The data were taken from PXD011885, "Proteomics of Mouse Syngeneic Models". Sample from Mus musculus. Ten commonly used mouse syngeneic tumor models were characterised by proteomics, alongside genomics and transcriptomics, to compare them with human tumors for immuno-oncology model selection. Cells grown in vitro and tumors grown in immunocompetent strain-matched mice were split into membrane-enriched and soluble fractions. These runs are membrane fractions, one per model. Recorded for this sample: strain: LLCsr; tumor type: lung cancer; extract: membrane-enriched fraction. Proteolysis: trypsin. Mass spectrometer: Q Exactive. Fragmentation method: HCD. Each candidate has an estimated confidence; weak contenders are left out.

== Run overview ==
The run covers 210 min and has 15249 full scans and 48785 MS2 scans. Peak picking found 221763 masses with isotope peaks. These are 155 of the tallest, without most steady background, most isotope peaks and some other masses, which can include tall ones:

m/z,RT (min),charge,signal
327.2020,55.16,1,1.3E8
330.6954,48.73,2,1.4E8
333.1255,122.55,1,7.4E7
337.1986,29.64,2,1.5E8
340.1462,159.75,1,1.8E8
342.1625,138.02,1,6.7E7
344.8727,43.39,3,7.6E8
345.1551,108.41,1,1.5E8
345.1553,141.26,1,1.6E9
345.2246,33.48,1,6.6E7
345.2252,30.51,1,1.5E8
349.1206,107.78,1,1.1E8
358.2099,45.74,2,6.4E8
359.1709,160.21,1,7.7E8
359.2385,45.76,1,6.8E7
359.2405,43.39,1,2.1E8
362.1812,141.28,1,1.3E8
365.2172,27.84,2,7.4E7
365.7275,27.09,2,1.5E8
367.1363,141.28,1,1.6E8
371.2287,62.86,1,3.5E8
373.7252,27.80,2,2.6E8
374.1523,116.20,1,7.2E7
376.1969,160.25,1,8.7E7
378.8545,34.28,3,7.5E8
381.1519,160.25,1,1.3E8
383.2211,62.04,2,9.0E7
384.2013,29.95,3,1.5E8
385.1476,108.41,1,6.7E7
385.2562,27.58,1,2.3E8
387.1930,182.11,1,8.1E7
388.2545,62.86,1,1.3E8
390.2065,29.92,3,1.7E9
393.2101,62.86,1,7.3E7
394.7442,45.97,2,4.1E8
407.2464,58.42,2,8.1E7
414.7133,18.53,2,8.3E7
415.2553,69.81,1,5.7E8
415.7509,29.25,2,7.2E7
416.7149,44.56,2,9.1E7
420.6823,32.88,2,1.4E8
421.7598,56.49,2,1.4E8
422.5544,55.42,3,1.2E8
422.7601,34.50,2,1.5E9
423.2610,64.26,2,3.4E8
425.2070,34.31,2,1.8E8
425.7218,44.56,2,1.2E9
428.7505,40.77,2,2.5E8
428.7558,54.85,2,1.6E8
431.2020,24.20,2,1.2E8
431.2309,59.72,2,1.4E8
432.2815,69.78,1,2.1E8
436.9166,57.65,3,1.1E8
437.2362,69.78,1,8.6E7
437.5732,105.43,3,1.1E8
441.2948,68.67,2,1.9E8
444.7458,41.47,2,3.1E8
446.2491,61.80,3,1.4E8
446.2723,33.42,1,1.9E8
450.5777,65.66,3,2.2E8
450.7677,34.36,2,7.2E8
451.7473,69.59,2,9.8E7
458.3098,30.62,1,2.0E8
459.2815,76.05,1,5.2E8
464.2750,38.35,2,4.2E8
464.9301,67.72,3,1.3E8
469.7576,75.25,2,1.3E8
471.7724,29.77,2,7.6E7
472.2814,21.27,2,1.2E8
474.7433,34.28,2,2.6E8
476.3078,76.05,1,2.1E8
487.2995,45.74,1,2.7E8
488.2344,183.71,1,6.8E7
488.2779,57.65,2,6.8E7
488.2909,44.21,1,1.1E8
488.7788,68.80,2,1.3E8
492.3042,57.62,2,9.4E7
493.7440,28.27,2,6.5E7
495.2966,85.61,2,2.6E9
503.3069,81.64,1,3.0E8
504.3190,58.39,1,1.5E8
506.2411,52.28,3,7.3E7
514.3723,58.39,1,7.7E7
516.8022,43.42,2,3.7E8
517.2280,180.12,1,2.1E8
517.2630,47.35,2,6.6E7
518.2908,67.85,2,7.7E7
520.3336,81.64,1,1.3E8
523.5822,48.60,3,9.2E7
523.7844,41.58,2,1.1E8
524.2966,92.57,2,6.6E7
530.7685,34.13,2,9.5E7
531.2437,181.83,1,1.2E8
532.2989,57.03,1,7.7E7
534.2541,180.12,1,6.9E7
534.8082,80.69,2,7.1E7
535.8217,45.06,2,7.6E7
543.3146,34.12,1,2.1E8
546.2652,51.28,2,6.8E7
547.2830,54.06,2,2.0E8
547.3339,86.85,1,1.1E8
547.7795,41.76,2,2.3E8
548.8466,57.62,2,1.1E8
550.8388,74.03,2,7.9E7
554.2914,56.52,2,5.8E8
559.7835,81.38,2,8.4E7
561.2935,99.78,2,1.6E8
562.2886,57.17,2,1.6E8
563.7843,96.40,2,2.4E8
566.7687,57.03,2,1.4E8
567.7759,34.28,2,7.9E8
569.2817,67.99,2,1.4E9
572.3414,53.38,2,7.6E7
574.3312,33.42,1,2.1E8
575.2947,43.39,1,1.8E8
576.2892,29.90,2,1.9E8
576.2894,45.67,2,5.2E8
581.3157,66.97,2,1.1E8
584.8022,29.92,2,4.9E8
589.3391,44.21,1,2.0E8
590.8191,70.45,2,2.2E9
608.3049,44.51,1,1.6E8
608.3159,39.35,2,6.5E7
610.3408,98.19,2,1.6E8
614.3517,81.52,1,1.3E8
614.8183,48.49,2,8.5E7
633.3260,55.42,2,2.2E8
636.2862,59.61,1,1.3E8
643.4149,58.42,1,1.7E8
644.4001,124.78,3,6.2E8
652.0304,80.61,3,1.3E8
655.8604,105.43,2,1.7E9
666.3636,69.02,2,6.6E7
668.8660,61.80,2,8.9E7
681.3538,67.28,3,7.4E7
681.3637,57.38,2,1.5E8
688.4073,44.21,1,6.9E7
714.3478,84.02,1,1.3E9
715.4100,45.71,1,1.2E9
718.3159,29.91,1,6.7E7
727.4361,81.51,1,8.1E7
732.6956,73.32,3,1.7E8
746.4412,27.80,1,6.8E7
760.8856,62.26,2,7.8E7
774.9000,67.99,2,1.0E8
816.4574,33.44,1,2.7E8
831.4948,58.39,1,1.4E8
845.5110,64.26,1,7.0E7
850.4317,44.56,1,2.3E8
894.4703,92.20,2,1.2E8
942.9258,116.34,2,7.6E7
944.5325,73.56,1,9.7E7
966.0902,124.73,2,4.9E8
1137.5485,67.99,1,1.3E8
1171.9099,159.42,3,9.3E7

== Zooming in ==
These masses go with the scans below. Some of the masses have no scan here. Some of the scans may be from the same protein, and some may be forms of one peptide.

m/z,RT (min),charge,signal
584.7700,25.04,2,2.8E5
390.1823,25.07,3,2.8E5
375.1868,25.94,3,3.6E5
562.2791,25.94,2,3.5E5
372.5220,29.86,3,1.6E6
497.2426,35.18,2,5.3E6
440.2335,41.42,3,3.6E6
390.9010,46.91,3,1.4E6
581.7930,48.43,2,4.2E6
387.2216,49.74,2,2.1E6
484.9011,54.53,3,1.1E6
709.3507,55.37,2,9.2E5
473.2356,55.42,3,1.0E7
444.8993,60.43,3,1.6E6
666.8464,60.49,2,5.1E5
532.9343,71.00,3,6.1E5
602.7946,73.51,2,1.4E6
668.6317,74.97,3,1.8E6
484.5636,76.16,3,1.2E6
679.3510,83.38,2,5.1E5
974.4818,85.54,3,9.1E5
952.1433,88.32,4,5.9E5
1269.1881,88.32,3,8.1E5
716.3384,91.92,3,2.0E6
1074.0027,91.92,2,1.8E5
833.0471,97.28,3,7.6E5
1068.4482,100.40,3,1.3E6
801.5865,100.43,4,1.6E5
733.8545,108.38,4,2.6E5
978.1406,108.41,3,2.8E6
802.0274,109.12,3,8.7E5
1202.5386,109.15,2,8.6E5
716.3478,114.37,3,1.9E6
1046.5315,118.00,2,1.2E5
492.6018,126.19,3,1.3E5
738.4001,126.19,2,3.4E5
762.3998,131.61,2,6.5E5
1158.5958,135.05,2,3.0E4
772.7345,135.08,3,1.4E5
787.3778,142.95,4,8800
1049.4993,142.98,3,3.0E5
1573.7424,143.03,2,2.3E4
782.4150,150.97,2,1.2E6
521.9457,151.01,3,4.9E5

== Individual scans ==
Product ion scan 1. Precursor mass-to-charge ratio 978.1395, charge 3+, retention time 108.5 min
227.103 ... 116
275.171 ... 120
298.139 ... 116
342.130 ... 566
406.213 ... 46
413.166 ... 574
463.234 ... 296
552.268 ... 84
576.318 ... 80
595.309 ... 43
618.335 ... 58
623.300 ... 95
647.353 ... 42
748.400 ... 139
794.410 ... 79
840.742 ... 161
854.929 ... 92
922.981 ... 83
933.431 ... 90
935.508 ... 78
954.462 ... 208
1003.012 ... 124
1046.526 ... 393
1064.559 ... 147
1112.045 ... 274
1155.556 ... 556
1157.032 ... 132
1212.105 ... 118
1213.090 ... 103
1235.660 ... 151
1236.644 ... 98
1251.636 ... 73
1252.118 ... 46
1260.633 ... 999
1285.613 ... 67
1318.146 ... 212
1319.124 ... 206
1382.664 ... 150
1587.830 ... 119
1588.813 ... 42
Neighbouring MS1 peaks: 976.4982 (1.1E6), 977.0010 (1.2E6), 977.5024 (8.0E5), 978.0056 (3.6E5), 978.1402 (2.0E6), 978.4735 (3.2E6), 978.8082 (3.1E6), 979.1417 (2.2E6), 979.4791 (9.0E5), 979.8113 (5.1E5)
Top hit: APEDPLSMSC(+57.02)TRPPSAPNYLTAIGMGAK [confident, 99%]
Labelled peaks:
275.171 y3
406.213 y4
463.234 y5
576.318 y6
647.353 y7
748.400 y8
1235.660 y12
618.335 y12^2
1587.830 y16
794.410 y16^2
922.981 y18^2
1003.012 y19^2
1046.526 y20^2
1112.045 y21^2
1155.556 y22^2
1212.105 y23^2
1260.633 y24^2
1318.146 y25^2
1382.664 y26^2
954.462 y27^3
298.139 b3
413.166 b4
623.300 b6
1251.636 y24-H2O^2
1252.118 y24-NH3^2
595.309 a6
227.103 int PE
342.130 int PED
552.268 int PEDPL

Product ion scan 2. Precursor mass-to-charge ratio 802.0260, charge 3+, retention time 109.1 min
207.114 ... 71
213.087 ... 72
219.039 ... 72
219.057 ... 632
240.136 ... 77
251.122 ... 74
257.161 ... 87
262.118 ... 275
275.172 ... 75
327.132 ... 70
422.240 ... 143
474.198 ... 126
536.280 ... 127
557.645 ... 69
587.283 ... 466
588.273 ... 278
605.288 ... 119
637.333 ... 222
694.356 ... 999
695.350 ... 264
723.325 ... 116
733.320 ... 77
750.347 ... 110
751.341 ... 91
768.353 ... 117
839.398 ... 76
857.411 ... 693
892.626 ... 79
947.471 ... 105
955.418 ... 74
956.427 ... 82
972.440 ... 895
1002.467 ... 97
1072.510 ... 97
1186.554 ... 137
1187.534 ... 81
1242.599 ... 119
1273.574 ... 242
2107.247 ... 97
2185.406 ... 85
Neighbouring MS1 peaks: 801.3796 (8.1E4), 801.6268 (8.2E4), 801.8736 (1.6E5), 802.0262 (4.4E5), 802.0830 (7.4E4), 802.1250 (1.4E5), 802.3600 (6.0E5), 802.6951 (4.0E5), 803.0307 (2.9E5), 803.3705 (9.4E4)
Top hit: ETFNLYYAESDVDYGTNFQK [confident, 99%]
Labelled peaks:
275.172 y2
422.240 y3
536.280 y4
637.333 y5
694.356 y6
857.411 y7
972.440 y8
1186.554 y10
1273.574 y11
605.288 b5
768.353 b6
1002.467 b8
257.161 y2-H2O
839.398 y7-H2O
955.418 y8-NH3
213.087 b2-H2O
474.198 b4-H2O
587.283 b5-H2O
588.273 b5-NH3
750.347 b6-H2O
751.341 b6-NH3
262.118 int FN
327.132 int YY
956.427 y8-NH3 iso1

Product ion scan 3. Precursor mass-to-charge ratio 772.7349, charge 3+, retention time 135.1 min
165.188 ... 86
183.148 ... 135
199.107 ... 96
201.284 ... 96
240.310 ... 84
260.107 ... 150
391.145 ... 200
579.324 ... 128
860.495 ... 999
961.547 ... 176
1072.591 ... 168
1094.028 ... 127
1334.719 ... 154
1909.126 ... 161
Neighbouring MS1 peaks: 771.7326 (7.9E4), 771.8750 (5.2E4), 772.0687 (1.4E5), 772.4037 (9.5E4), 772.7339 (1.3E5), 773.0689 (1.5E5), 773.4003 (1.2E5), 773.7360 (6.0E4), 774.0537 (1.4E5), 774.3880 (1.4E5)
Top hit: VC(+57.02)MVYDLYPTLTPLAVAYAR [fairly confident, 90%]
Labelled peaks:
579.324 y5
860.495 y8
961.547 y9
260.107 b2
391.145 b3
199.107 int PT

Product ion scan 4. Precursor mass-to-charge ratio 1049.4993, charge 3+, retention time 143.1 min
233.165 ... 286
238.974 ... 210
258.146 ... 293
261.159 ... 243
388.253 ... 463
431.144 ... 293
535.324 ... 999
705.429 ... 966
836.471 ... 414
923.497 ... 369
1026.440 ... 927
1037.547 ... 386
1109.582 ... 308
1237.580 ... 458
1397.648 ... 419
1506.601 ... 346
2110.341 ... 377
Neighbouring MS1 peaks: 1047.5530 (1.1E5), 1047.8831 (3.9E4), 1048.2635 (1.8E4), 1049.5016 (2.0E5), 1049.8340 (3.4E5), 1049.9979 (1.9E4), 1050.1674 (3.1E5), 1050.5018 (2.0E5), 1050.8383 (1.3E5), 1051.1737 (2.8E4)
Top hit: LFSASEFEDPIVGEDIEC(+57.02)ANSMGLFLQK [fairly confident, 90%]
Labelled peaks:
388.253 y3
535.324 y4
705.429 y6
836.471 y7
923.497 y8
1037.547 y9
1397.648 y12
261.159 b2
1026.440 b9
258.146 y2-NH3
233.165 a2

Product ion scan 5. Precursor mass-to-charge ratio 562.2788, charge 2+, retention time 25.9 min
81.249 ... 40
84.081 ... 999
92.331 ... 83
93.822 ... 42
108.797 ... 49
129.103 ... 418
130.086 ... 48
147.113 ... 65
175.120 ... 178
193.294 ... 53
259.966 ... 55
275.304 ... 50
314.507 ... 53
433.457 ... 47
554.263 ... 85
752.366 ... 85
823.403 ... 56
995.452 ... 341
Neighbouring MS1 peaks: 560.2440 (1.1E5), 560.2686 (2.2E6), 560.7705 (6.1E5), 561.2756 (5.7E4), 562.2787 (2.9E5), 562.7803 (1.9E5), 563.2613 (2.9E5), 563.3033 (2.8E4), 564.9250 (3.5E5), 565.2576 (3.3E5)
Top hit: KGDANSYNVR [fairly confident, 90%]
Labelled peaks:
175.120 y1
752.366 y6
823.403 y7
995.452 y9
84.081 K-NH3 immonium

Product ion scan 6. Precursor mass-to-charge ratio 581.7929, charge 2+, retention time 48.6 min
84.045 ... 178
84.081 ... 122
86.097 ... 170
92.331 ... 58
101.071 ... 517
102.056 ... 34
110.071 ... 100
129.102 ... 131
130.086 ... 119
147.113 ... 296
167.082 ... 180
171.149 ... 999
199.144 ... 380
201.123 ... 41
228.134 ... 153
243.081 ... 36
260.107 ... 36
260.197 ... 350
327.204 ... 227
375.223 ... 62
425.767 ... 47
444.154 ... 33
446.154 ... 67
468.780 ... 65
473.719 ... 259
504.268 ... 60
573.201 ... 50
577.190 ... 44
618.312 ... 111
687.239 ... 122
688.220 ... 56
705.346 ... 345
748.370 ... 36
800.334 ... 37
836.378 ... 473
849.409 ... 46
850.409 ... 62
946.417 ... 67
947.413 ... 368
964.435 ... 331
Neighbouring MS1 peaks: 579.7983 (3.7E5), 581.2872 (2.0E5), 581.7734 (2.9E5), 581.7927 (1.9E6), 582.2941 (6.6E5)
Top hit: VVQMSNEDIK [confident, 99%]
Labelled peaks:
147.113 y1
260.197 y2
375.223 y3
504.268 y4
618.312 y5
705.346 y6
836.378 y7
964.435 y8
199.144 b2
327.204 b3
129.102 y1-H2O
130.086 y1-NH3
946.417 y8-H2O
947.413 y8-NH3
473.719 y8-H2O^2
171.149 a2
228.134 int VQ
260.107 int QM
446.154 int SNED
84.045 E-H2O immonium
84.081 K-NH3 immonium
86.097 L/I immonium
101.071 Q immonium
102.056 E immonium

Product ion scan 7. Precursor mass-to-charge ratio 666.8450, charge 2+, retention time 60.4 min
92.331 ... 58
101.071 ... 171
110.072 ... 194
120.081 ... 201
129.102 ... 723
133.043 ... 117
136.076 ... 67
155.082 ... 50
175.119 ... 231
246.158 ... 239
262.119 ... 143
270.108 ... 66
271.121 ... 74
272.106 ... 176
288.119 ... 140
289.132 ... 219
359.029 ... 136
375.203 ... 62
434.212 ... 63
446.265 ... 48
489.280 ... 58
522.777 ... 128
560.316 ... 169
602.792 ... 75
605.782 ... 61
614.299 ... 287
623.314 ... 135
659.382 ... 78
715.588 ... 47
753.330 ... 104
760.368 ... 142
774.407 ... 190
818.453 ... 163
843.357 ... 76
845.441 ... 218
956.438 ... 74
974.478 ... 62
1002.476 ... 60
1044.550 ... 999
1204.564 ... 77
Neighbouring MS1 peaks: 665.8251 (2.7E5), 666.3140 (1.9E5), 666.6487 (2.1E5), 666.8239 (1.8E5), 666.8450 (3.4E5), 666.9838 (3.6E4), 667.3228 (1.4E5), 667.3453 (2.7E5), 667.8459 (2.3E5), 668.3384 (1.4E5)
Top hit: KC(+57.02)PEMLQSLAR [confident, 99%]
Labelled peaks:
175.119 y1
246.158 y2
818.453 y7
1044.550 y9
522.777 y9^2
602.792 y10^2
289.132 b2
271.121 b2-H2O
272.106 b2-NH3
956.438 b8-H2O
101.071 Q immonium
133.043 C(cam) immonium

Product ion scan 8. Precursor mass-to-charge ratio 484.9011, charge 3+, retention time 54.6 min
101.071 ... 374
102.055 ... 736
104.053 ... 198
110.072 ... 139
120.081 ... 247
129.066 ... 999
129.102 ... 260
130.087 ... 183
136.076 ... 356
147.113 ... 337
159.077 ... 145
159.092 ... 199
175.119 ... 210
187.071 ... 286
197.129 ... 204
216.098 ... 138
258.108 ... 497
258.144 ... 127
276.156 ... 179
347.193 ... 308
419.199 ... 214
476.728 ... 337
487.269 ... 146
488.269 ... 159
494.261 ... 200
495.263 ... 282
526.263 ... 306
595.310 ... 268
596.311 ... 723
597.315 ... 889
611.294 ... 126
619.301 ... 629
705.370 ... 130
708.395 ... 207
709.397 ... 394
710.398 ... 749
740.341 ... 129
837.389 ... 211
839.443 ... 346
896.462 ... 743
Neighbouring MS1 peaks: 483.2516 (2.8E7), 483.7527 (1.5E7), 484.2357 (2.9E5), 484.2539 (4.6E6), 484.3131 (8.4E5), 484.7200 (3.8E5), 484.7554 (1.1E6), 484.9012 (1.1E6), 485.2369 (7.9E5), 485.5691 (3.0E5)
Top hit: TNWVYREEAER [fairly confident, 90%]
Labelled peaks:
175.119 y1
476.728 y7^2
526.263 y8^2
619.301 y9^2
216.098 b2
102.055 E immonium
136.076 Y immonium
159.092 W immonium

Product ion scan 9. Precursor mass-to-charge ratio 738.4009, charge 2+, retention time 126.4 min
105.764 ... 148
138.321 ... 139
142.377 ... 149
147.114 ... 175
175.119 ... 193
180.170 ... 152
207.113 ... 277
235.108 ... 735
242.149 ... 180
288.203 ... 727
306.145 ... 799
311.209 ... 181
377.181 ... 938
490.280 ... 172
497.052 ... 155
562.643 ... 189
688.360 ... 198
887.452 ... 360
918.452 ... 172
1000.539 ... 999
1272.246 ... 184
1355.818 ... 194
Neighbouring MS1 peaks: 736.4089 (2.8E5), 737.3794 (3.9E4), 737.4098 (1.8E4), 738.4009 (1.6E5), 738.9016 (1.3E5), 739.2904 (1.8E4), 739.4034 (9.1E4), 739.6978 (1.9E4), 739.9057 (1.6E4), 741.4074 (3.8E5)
Top hit: SFAAVIQALDGDIR [confident, 99%]
Labelled peaks:
175.119 y1
288.203 y2
688.360 y6
887.452 y8
1000.539 y9
235.108 b2
306.145 b3
377.181 b4
207.113 a2
242.149 int IQ

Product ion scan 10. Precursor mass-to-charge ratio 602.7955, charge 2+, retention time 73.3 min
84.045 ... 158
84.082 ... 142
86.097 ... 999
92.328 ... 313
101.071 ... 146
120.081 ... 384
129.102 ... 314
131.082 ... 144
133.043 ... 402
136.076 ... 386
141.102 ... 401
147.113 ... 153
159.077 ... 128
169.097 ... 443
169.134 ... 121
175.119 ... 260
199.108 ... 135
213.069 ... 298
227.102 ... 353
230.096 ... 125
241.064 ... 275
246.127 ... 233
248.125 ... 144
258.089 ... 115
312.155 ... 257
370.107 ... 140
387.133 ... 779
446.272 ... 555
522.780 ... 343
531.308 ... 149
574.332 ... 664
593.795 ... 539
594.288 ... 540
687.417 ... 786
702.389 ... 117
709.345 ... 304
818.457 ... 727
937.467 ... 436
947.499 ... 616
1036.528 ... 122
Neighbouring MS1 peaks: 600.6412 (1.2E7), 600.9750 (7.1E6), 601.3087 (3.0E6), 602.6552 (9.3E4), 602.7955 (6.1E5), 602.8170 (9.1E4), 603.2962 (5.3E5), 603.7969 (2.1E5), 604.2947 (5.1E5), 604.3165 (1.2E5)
Compared with scan 7, the neutral mass is about 128.10 Da lighter. Shared peaks include that scan's y1, y7 and y9^2.
Top hit: C(+57.02)PEMLQSLAR [confident, 99%]
Labelled peaks:
175.119 y1
446.272 y4
574.332 y5
687.417 y6
818.457 y7
947.499 y8
522.780 y9^2
258.089 b2
387.133 b3
133.043 a1
230.096 a2
593.795 parent-H2O^2
594.288 parent-NH3^2
199.108 int PE-CO
227.102 int PE
84.045 E-H2O immonium
86.097 L/I immonium
101.071 Q immonium

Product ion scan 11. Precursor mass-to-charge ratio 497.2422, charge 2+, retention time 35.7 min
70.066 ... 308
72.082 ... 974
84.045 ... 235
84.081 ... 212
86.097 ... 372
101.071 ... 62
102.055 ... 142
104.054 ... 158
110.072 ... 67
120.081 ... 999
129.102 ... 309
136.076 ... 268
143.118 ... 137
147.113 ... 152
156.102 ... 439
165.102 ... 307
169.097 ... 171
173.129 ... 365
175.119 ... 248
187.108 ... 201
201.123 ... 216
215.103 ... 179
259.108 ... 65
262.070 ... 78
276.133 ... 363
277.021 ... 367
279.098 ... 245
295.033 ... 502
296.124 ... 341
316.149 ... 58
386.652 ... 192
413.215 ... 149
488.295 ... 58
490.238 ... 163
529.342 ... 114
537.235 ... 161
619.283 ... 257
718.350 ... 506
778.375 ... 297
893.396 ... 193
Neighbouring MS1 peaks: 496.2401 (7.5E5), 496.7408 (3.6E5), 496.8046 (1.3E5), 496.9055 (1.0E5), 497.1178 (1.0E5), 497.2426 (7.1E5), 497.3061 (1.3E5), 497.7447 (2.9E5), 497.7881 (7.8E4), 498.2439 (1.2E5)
Top hit: FQVENSNR [fairly confident, 85%] / something else [doubtful, 15%]
Labelled peaks:
175.119 y1
490.238 y4
619.283 y5
718.350 y6
276.133 b2
259.108 b2-NH3
72.082 V immonium
84.045 E-H2O immonium
101.071 Q immonium
102.055 E immonium
120.081 F immonium

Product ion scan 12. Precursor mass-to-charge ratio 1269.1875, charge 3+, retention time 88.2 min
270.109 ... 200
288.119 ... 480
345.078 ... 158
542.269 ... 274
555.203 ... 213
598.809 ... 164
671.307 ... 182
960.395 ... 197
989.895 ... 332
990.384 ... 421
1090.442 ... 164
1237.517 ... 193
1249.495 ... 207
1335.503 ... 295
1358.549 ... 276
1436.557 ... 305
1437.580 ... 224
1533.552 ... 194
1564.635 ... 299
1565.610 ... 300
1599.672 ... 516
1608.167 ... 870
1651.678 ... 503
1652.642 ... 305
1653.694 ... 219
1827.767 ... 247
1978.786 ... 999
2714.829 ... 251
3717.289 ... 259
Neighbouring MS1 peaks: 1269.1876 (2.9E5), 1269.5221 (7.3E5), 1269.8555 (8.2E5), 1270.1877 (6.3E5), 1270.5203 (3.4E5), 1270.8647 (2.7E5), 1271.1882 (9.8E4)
Top hit: SEASESPC(+57.02)LEC(+57.02)PEHTLPSTEGATSC(+57.02)QC(+57.02)EEGYFR [fairly confident, 90%]
Labelled peaks:
542.269 y4
671.307 y5
960.395 y7
1335.503 y10
1436.557 y11
1564.635 y13
1978.786 y17
989.895 y17^2
1358.549 y23^2
1608.167 y27^2
1651.678 y28^2
288.119 b3
1090.442 b10
1827.767 b16
1599.672 y27-NH3^2
270.109 b3-H2O
1652.642 b30-NH3^2

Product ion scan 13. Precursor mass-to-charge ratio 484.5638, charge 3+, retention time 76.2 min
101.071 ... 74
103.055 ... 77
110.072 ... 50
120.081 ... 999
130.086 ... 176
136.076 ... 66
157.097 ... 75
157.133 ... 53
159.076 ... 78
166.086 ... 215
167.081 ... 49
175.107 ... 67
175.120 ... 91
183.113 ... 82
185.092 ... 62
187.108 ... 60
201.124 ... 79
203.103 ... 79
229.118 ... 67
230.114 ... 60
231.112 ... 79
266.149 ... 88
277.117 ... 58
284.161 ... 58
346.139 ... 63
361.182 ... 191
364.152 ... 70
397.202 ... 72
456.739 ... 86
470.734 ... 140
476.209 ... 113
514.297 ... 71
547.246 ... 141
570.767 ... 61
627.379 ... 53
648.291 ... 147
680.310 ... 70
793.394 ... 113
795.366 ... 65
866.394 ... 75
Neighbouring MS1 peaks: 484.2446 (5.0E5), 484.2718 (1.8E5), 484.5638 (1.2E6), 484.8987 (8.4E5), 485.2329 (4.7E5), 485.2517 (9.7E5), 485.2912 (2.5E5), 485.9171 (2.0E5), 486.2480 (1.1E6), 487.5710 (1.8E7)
Top hit: LDSSRPHFMSQF [fairly confident, 90%]
Labelled peaks:
166.086 y1
229.118 b2
793.394 b7
397.202 b7^2
470.734 b8^2
277.117 y2-NH3
364.152 y3-NH3
570.767 b10-H2O^2
201.124 a2
101.071 Q immonium
110.072 H immonium
120.081 F immonium

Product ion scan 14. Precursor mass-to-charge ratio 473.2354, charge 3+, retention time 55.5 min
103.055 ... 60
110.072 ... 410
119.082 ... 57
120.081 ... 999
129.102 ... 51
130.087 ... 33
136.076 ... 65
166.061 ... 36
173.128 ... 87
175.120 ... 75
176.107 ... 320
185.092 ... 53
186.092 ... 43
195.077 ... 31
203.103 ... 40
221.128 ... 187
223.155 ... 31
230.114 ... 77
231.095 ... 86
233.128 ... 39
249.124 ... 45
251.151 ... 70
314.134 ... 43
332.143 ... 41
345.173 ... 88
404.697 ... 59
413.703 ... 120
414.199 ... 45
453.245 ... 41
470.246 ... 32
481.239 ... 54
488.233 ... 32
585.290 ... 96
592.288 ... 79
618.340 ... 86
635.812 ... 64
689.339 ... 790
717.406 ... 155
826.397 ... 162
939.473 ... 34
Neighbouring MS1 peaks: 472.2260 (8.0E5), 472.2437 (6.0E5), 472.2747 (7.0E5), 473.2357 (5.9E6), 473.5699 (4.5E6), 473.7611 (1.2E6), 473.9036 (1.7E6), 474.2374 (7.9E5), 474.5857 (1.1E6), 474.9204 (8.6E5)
Top hit: FTTEIHPSC(+57.02)VAR [confident, 99%]
Labelled peaks:
175.120 y1
689.339 y6
345.173 y6^2
939.473 y8
470.246 y8^2
585.290 y10^2
635.812 y11^2
249.124 b2
592.288 b5
826.397 b7
413.703 b7^2
488.233 y4-NH3
404.697 b7-H2O^2
221.128 a2
185.092 int PS
203.103 int TT
223.155 int IH-CO
231.095 int TE
251.151 int IH
314.134 int TTE-H2O
332.143 int TTE
481.239 int TEIH
110.072 H immonium
120.081 F immonium

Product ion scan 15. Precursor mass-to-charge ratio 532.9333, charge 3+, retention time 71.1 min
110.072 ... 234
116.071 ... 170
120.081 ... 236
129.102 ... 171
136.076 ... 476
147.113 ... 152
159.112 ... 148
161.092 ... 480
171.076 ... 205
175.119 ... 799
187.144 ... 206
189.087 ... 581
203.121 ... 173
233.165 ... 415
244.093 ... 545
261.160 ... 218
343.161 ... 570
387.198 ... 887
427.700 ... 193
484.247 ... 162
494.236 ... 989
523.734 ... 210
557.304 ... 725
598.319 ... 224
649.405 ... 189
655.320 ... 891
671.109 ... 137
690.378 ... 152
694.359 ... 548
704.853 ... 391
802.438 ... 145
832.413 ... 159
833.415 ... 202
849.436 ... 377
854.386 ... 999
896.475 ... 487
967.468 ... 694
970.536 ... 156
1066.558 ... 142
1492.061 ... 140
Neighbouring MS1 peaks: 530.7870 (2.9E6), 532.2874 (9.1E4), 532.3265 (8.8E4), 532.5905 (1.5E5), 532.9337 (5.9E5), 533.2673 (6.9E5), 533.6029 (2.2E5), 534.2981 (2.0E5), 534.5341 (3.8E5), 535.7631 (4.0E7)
Top hit: TSVNEVIC(+57.02)HGIPDR [confident, 99%]
Labelled peaks:
175.119 y1
387.198 y3
557.304 y5
694.359 y6
854.386 y7
427.700 y7^2
484.247 y8^2
655.320 y11^2
704.853 y12^2
189.087 b2
171.076 b2-H2O
161.092 a2
244.093 int NE
343.161 int VNE
110.072 H immonium

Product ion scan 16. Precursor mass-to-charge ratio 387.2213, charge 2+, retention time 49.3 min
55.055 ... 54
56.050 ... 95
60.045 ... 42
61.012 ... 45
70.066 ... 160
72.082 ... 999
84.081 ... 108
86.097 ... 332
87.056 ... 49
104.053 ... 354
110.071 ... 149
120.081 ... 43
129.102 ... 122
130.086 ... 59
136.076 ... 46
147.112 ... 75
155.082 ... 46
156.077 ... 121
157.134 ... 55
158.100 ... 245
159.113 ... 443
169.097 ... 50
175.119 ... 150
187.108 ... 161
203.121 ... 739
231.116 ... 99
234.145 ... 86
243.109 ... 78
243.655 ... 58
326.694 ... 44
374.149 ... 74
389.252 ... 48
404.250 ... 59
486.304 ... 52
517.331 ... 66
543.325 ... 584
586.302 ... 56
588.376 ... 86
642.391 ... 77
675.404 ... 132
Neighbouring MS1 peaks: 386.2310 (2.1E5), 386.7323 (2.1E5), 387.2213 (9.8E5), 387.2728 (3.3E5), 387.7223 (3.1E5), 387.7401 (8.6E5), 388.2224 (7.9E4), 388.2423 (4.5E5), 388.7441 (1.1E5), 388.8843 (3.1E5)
Top hit: MVGPLTR [confident, 99%]
Labelled peaks:
175.119 y1
389.252 y3
486.304 y4
243.655 y4^2
543.325 y5
642.391 y6
231.116 b2
203.121 a2
155.082 int GP
70.066 P immonium
72.082 V immonium
86.097 L/I immonium
104.053 M immonium
Looks chimeric with: VSALGLSK, charge 2, m/z 387.74; its peaks: y1 147.112, b2 187.108, y2 234.145, y4 404.250, y5 517.331, y6 588.376, y7 675.404

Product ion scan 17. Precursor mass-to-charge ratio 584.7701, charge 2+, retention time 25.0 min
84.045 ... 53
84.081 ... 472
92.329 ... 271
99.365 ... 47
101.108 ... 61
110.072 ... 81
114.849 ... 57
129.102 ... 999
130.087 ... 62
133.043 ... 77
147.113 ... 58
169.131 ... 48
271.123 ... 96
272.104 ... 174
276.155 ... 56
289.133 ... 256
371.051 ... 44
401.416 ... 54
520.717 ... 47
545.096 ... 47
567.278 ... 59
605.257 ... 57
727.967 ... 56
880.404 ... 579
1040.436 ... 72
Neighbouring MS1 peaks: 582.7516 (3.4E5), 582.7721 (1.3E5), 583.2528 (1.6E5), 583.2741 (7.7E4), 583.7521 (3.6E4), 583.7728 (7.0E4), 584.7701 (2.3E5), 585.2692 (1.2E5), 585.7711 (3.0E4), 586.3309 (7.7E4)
Top hit: KC(+57.02)PTDYQEK [confident, 99%]
Labelled peaks:
147.113 y1
276.155 y2
567.278 y4
880.404 y7
1040.436 y8
520.717 y8^2
289.133 b2
129.102 y1-H2O
130.087 y1-NH3
271.123 b2-H2O
272.104 b2-NH3
101.108 a1
605.257 int PTDYQ
84.045 E-H2O immonium
84.081 K-NH3 immonium
133.043 C(cam) immonium

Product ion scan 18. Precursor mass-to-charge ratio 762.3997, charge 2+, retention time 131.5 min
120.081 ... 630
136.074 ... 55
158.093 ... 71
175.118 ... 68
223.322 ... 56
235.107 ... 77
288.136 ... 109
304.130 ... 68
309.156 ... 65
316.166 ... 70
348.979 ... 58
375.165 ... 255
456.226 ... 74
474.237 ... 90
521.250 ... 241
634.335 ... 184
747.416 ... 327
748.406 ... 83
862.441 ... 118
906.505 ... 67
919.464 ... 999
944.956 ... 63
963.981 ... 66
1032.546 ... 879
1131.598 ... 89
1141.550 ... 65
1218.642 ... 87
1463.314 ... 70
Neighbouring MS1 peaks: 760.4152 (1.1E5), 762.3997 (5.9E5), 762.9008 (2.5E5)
Top hit: ASFSVLGDILGSAMR [confident, 99%]
Labelled peaks:
175.118 y1
521.250 y5
634.335 y6
747.416 y7
862.441 y8
919.464 y9
1032.546 y10
1218.642 b13
158.093 y1-NH3
288.136 b3-H2O
375.165 b4-H2O
474.237 b5-H2O
235.107 int SF
120.081 F immonium

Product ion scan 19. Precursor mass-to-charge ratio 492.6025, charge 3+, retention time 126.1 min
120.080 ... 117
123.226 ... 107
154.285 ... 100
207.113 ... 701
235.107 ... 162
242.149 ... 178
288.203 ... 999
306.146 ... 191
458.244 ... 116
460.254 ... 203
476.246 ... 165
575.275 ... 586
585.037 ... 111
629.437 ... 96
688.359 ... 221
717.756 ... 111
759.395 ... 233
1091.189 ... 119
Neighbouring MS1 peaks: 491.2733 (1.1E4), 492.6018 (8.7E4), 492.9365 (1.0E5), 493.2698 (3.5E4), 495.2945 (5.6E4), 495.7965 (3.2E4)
Same neutral mass as scan 9, in a different charge state and at about the same time. Shared peaks include that scan's b2, b3, y2 and y6.
Top hit: SFAAVIQALDGDIR [confident, 99%]
Labelled peaks:
288.203 y2
460.254 y4
575.275 y5
688.359 y6
759.395 y7
235.107 b2
306.146 b3
476.246 b5
458.244 b5-H2O
207.113 a2
242.149 int IQ
120.080 F immonium

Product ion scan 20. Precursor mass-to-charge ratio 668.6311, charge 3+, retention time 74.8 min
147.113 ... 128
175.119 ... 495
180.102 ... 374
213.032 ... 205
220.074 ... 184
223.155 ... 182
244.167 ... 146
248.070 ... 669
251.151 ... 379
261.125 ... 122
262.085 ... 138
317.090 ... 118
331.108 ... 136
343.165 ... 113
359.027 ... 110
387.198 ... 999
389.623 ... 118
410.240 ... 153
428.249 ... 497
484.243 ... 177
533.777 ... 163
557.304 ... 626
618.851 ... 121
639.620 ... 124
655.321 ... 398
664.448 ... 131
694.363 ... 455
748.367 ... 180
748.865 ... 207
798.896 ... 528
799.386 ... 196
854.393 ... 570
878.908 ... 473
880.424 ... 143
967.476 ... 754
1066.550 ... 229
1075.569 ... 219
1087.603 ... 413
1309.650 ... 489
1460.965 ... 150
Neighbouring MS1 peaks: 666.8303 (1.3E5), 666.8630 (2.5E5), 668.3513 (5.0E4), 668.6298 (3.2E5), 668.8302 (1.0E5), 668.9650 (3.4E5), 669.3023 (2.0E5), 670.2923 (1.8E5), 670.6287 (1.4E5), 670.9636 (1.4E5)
Against scan 15, the neutral mass is about 407.09 Da heavier. Shared peaks include that scan's y1, y3, y5, y6, y7, y8^2 and y11^2.
Top hit: SC(+57.02)C(+57.02)TSVNEVIC(+57.02)HGIPDR [confident, 99%]
Labelled peaks:
175.119 y1
387.198 y3
557.304 y5
694.363 y6
854.393 y7
967.476 y8
484.243 y8^2
1066.550 y9
533.777 y9^2
655.321 y11^2
748.367 y13^2
798.896 y14^2
878.908 y15^2
639.620 y16^3
248.070 b2
220.074 a2
262.085 int C(+57.02)T
748.865 y13^2 iso1

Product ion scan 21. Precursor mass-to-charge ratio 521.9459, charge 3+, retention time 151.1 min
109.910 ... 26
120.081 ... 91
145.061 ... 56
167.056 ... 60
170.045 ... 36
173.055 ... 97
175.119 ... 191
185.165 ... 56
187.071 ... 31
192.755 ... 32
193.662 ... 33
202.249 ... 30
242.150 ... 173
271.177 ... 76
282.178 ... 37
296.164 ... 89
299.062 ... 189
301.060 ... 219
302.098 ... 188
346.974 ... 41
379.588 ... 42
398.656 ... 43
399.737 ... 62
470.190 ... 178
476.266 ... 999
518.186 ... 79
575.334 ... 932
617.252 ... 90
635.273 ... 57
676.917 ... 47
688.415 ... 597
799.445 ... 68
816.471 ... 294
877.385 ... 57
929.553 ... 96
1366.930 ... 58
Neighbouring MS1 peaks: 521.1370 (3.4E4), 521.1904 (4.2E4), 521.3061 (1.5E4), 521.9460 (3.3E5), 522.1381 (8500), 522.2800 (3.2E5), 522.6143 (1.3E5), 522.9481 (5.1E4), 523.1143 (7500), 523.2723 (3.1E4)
Top hit: DGEFSVLQLVGMLR [confident, 99%]
Labelled peaks:
175.119 y1
476.266 y4
575.334 y5
688.415 y6
816.471 y7
929.553 y8
173.055 b2
302.098 b3
635.273 b6
271.177 y2-NH3
799.445 y7-NH3
518.186 b5-H2O
617.252 b6-H2O
145.061 a2
187.071 int GE
242.150 int LQ
120.081 F immonium

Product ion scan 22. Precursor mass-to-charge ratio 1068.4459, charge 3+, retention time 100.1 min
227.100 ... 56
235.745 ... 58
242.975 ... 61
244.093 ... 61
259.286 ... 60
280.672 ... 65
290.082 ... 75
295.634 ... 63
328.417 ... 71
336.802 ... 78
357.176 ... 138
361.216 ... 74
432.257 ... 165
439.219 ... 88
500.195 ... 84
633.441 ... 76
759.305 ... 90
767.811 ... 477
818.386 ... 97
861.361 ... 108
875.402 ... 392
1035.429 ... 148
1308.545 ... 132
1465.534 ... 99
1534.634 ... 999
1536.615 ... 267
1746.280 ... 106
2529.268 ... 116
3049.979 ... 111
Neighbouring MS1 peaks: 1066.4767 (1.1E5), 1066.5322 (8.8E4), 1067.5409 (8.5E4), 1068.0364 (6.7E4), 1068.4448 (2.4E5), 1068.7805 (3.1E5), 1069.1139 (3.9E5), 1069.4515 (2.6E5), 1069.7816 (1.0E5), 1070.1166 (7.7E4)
Top hit: QDIVYSVTC(+57.02)EQC(+57.02)WPESGEC(+57.02)GPC(+57.02)EASVR [fairly confident, 90%]
Labelled peaks:
361.216 y3
432.257 y4
818.386 y7
875.402 y8
1035.429 y9
1308.545 y12
1534.634 y14
767.811 y14^2
244.093 b2
357.176 b3
759.305 y14-NH3^2
439.219 b4-NH3
290.082 int C(+57.02)E
500.195 int PESGE

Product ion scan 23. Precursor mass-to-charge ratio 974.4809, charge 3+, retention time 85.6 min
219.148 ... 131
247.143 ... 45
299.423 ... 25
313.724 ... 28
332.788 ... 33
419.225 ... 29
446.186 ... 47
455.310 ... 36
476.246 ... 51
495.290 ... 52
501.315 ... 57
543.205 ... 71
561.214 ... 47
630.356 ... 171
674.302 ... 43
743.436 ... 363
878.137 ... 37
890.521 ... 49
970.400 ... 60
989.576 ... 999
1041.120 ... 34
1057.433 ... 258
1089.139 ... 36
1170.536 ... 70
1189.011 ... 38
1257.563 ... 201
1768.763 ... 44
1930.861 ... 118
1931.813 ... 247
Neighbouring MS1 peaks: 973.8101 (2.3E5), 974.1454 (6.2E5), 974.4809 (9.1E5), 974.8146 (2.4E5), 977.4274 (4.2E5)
Top hit: unassigned

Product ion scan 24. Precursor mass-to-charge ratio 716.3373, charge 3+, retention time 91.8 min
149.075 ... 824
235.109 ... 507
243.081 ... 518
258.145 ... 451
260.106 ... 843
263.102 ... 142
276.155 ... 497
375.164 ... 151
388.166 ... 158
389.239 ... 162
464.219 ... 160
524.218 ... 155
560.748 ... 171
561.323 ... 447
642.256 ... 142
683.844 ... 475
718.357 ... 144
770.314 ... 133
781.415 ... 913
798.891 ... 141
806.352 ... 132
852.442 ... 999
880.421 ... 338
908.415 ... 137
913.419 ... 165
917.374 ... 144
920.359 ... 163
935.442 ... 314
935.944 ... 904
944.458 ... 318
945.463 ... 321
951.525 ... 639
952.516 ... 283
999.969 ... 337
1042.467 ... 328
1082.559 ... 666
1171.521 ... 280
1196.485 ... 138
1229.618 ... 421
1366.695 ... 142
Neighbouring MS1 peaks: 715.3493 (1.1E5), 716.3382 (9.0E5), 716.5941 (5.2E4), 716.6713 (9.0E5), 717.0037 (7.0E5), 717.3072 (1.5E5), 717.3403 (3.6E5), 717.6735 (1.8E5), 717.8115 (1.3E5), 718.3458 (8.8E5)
Top hit: MQQYTEHFMVAGYTAIEK [confident, 99%]
Labelled peaks:
276.155 y2
389.239 y3
561.323 y5
781.415 y7
852.442 y8
951.525 y9
1082.559 y10
1229.618 y11
1366.695 y12
683.844 y12^2
798.891 y14^2
880.421 y15^2
944.458 y16^2
260.106 b2
388.166 b3
1196.485 b9
258.145 y2-H2O
935.442 y16-H2O^2
935.944 y16-NH3^2
999.969 y17-NH3^2
243.081 b2-NH3
524.218 b8-H2O^2

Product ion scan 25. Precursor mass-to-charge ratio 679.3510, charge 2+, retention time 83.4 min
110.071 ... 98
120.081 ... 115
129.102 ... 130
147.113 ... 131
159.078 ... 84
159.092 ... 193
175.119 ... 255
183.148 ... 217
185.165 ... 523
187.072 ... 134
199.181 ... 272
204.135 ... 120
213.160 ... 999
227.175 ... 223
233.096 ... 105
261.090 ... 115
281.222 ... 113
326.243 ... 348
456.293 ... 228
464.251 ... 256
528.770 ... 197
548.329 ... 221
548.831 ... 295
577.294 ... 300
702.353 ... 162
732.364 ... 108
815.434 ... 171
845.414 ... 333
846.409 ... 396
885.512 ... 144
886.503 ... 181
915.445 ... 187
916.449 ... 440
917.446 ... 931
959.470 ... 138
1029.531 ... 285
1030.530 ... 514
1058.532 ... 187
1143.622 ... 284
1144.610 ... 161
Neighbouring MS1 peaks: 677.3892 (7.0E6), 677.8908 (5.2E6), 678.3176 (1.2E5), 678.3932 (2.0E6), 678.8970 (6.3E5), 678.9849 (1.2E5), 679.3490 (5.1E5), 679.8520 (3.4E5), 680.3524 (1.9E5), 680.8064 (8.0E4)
Top hit: GELGWLTHPYGK [fairly confident, 90%]
Labelled peaks:
147.113 y1
204.135 y2
464.251 y4
702.353 y6
815.434 y7
187.072 b2
129.102 y1-H2O
159.078 a2
110.071 H immonium
159.092 W immonium

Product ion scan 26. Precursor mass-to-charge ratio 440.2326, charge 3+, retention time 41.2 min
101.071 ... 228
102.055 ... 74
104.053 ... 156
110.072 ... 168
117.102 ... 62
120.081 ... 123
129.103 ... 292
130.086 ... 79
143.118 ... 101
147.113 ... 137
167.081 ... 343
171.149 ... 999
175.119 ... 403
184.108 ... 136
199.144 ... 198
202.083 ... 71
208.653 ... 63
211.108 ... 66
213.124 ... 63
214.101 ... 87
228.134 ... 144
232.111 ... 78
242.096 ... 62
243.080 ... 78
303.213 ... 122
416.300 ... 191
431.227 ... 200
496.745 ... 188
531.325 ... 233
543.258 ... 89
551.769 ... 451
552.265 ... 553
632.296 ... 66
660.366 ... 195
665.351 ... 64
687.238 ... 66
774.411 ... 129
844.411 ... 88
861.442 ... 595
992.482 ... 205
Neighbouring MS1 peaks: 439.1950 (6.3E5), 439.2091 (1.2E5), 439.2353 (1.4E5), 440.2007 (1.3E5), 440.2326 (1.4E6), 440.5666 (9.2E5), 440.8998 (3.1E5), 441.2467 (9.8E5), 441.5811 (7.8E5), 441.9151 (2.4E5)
Relative to scan 6, the neutral mass is about 156.10 Da heavier. Shared peaks include scan 6's b2. Shifted by that mass: scan 6's y1 to 303.213 (y2 here), y2 to 416.300 (y3 here), y3 to 531.325 (y4 here), y4 to 660.366 (y5 here), y5 to 774.411 (y6 here).
Top hit: VVQMSNEDIKR [confident, 99%]
Labelled peaks:
175.119 y1
303.213 y2
416.300 y3
208.653 y3^2
531.325 y4
660.366 y5
774.411 y6
861.442 y7
431.227 y7^2
992.482 y8
496.745 y8^2
199.144 b2
844.411 y7-NH3
551.769 y9-H2O^2
552.265 y9-NH3^2
171.149 a2
202.083 int SN
228.134 int VQ
101.071 Q immonium
102.055 E immonium
104.053 M immonium

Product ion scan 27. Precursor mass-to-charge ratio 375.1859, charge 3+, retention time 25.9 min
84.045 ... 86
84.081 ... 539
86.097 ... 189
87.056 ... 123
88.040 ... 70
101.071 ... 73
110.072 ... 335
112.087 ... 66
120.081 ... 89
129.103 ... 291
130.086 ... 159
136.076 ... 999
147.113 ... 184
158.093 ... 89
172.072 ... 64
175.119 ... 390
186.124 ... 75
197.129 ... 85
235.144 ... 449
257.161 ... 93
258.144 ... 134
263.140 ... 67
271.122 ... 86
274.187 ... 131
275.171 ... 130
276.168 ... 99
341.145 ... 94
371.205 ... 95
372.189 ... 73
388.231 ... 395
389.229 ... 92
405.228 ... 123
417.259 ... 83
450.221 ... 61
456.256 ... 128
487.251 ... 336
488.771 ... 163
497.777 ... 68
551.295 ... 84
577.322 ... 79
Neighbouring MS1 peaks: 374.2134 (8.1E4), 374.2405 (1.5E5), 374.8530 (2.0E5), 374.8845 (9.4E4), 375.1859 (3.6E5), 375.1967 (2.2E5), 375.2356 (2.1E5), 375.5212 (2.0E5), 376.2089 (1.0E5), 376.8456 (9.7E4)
Top hit: KGDANSYNVR [fairly confident, 90%]
Labelled peaks:
175.119 y1
274.187 y2
388.231 y3
551.295 y4
186.124 b2
372.189 b4
158.093 y1-NH3
257.161 y2-NH3
371.205 y3-NH3
84.081 K-NH3 immonium
87.056 N immonium
88.040 D immonium
112.087 R-NH3 immonium
136.076 Y immonium

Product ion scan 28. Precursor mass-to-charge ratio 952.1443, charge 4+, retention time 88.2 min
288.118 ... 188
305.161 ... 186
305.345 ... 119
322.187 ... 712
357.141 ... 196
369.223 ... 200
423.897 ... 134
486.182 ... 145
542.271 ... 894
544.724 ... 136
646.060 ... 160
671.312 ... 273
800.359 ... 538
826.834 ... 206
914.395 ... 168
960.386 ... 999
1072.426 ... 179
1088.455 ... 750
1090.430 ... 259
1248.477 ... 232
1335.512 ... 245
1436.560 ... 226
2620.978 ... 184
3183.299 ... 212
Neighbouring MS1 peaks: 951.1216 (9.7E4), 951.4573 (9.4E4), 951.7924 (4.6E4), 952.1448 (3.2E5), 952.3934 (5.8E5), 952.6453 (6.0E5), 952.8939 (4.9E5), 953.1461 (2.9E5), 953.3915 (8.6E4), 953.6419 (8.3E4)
Same neutral mass as scan 12, in a different charge state and at about the same time. The peaks in common include scan 12's b3, b10, y4, y5, y7, y10 and y11.
Top hit: SEASESPC(+57.02)LEC(+57.02)PEHTLPSTEGATSC(+57.02)QC(+57.02)EEGYFR [fairly confident, 90%]
Labelled peaks:
322.187 y2
542.271 y4
671.312 y5
800.359 y6
960.386 y7
1088.455 y8
544.724 y8^2
1248.477 y9
1335.512 y10
1436.560 y11
1072.426 y27^3
288.118 b3
1090.430 b10
914.395 b16^2
305.161 y2-NH3
357.141 b4-H2O
486.182 b5-H2O

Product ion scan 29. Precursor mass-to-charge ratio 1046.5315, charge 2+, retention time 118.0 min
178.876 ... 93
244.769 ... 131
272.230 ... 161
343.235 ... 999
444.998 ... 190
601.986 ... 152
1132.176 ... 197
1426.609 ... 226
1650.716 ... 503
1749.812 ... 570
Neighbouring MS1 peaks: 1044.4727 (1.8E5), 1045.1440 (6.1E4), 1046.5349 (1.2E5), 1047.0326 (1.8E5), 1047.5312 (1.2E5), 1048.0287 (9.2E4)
Top hit: LPLEYMAIC(+57.02)ALC(+57.02)AKDPVK [tentative, 60%] / something else [tentative, 40%]
Labelled peaks:
343.235 y3
1749.812 b15

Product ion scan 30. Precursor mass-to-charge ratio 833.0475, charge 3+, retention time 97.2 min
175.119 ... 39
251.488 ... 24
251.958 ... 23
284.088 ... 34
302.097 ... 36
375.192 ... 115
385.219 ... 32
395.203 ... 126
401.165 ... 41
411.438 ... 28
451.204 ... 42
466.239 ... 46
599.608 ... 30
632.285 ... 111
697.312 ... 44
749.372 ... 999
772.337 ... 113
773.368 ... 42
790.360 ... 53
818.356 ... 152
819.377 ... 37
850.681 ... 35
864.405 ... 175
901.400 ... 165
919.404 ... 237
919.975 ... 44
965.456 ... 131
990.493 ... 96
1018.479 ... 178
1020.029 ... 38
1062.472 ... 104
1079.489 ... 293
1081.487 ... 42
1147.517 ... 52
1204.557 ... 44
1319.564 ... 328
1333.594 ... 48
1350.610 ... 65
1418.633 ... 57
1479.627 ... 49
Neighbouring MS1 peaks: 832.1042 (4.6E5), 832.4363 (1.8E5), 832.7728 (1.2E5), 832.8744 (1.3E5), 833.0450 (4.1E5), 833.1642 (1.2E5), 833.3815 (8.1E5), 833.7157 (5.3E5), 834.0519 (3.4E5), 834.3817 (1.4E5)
Top hit: REVC(+57.02)SWTVEGDVNTDPWAGYR [confident, 99%]
Labelled peaks:
175.119 y1
395.203 y3
466.239 y4
749.372 y6
375.192 y6^2
864.405 y7
965.456 y8
1079.489 y9
1350.610 y12
1479.627 y13
385.219 b3
632.285 b5
818.356 b6
919.404 b7
1018.479 b8
1147.517 b9
1204.557 b10
1319.564 b11
1418.633 b12
1062.472 y9-NH3
1333.594 y12-NH3
401.165 b6-NH3^2
901.400 b7-H2O
451.204 b7-H2O^2
790.360 a6
284.088 int EGD-H2O
302.097 int EGD

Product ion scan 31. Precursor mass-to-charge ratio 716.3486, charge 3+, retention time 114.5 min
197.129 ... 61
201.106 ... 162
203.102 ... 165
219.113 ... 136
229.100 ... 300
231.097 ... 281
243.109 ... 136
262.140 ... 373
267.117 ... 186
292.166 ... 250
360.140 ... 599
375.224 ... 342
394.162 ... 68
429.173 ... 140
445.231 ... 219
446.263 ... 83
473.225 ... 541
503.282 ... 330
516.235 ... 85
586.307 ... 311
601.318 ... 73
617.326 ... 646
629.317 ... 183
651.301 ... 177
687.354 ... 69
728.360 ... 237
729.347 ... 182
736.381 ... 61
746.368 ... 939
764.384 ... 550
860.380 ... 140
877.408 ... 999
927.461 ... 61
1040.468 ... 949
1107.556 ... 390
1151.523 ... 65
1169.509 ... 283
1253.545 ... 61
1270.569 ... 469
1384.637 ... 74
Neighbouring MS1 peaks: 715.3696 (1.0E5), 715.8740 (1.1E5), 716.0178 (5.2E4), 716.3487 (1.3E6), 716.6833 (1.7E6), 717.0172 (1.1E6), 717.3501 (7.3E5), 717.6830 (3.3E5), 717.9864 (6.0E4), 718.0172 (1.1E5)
Top hit: YKPMMIITEYMENGALDK [confident, 99%]
Labelled peaks:
262.140 y2
375.224 y3
446.263 y4
503.282 y5
617.326 y6
746.368 y7
877.408 y8
1040.468 y9
1169.509 y10
1270.569 y11
292.166 b2
651.301 b5
764.384 b6
1107.556 b9
728.360 y7-H2O
729.347 y7-NH3
860.380 y8-NH3
1253.545 y11-NH3
1384.637 b11-NH3
201.106 int PM-CO
203.102 int TE-CO
229.100 int PM
231.097 int TE
243.109 int NGA
360.140 int PMM
394.162 int TEY
473.225 int PMMI
586.307 int PMMII
687.354 int PMMIIT

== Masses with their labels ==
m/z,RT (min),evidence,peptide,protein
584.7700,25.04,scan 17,KC(+57.02)PTDYQEK,Lmbrd2
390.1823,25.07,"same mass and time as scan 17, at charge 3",KC(+57.02)PTDYQEK,Lmbrd2
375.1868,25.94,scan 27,KGDANSYNVR,Epha2
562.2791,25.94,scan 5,KGDANSYNVR,Epha2
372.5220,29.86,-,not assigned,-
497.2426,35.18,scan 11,FQVENSNR,"A2M of Bos taurus, a contaminant"
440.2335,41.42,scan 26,VVQMSNEDIKR,Epha2
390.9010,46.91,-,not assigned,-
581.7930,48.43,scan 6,VVQMSNEDIK,Epha2
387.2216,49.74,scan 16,MVGPLTR,Epha2
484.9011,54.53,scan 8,TNWVYREEAER,Epha2
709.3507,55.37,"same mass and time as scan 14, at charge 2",FTTEIHPSC(+57.02)VAR,Epha2
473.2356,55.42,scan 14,FTTEIHPSC(+57.02)VAR,Epha2
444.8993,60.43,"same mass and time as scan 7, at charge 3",KC(+57.02)PEMLQSLAR,Epha2
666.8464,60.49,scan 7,KC(+57.02)PEMLQSLAR,Epha2
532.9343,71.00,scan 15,TSVNEVIC(+57.02)HGIPDR,Metap1
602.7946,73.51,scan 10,C(+57.02)PEMLQSLAR,Epha2
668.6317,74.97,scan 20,SC(+57.02)C(+57.02)TSVNEVIC(+57.02)HGIPDR,Metap1
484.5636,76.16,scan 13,LDSSRPHFMSQF,Metap1
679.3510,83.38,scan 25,GELGWLTHPYGK,Epha2
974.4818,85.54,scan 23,not assigned,-
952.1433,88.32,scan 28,SEASESPC(+57.02)LEC(+57.02)PEHTLPSTEGATSC(+57.02)QC(+57.02)EEGYFR,Epha2
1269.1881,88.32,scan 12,SEASESPC(+57.02)LEC(+57.02)PEHTLPSTEGATSC(+57.02)QC(+57.02)EEGYFR,Epha2
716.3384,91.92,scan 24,MQQYTEHFMVAGYTAIEK,Epha2
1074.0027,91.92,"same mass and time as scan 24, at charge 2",MQQYTEHFMVAGYTAIEK,Epha2
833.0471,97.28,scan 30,REVC(+57.02)SWTVEGDVNTDPWAGYR,Metap1
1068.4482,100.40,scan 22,QDIVYSVTC(+57.02)EQC(+57.02)WPESGEC(+57.02)GPC(+57.02)EASVR,Epha2
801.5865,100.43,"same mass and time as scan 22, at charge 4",QDIVYSVTC(+57.02)EQC(+57.02)WPESGEC(+57.02)GPC(+57.02)EASVR,Epha2
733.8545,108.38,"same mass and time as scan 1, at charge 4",APEDPLSMSC(+57.02)TRPPSAPNYLTAIGMGAK,Epha2
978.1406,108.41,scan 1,APEDPLSMSC(+57.02)TRPPSAPNYLTAIGMGAK,Epha2
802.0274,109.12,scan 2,ETFNLYYAESDVDYGTNFQK,Epha2
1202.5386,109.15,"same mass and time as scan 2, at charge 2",ETFNLYYAESDVDYGTNFQK,Epha2
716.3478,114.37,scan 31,YKPMMIITEYMENGALDK,Epha2
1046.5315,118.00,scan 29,LPLEYMAIC(+57.02)ALC(+57.02)AKDPVK (uncertain),"Pds5b, if the peptide is right"
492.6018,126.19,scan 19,SFAAVIQALDGDIR,Fdft1
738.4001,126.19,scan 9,SFAAVIQALDGDIR,Fdft1
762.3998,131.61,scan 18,ASFSVLGDILGSAMR,"A2M of Bos taurus, a contaminant"
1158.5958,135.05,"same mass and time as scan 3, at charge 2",VC(+57.02)MVYDLYPTLTPLAVAYAR,Atic
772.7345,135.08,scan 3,VC(+57.02)MVYDLYPTLTPLAVAYAR,Atic
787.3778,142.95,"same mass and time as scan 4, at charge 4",LFSASEFEDPIVGEDIEC(+57.02)ANSMGLFLQK,Fdft1
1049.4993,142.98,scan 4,LFSASEFEDPIVGEDIEC(+57.02)ANSMGLFLQK,Fdft1
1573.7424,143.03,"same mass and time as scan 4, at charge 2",LFSASEFEDPIVGEDIEC(+57.02)ANSMGLFLQK,Fdft1
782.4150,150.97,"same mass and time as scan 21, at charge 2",DGEFSVLQLVGMLR,Epha2
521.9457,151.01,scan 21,DGEFSVLQLVGMLR,Epha2

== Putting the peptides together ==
- Scans 1, 2, 5, 6, 7, 8, 10, 12, 14, 16, 21, 22, 24, 25, 26, 27, 28 and 31: 16 peptides of Ephrin type-A receptor 2 (Epha2, Q03145). These scans cover residues 38-49, 82-92, 116-135, 168-174, 199-209, 284-344, 359-385, 477-486, 605-616, 686-703, 709-722 and 919-947 of its 977 residues.
- Scans 4, 9 and 19: 2 peptides of Squalene synthase (Fdft1, P53798). These scans cover residues 53-66 and 186-213 of its 416 residues.
- Scans 11 and 18: 2 peptides of Alpha-2-macroglobulin (A2M, Q7SIH1, Bos taurus), a common contaminant. These scans cover residues 983-997 and 1327-1334 of its 1510 residues.
- Scans 13, 15, 20 and 30: 4 peptides of Methionine aminopeptidase 1 (Metap1, Q8BP48). These scans cover residues 62-82, 192-208 and 375-386 of its 386 residues.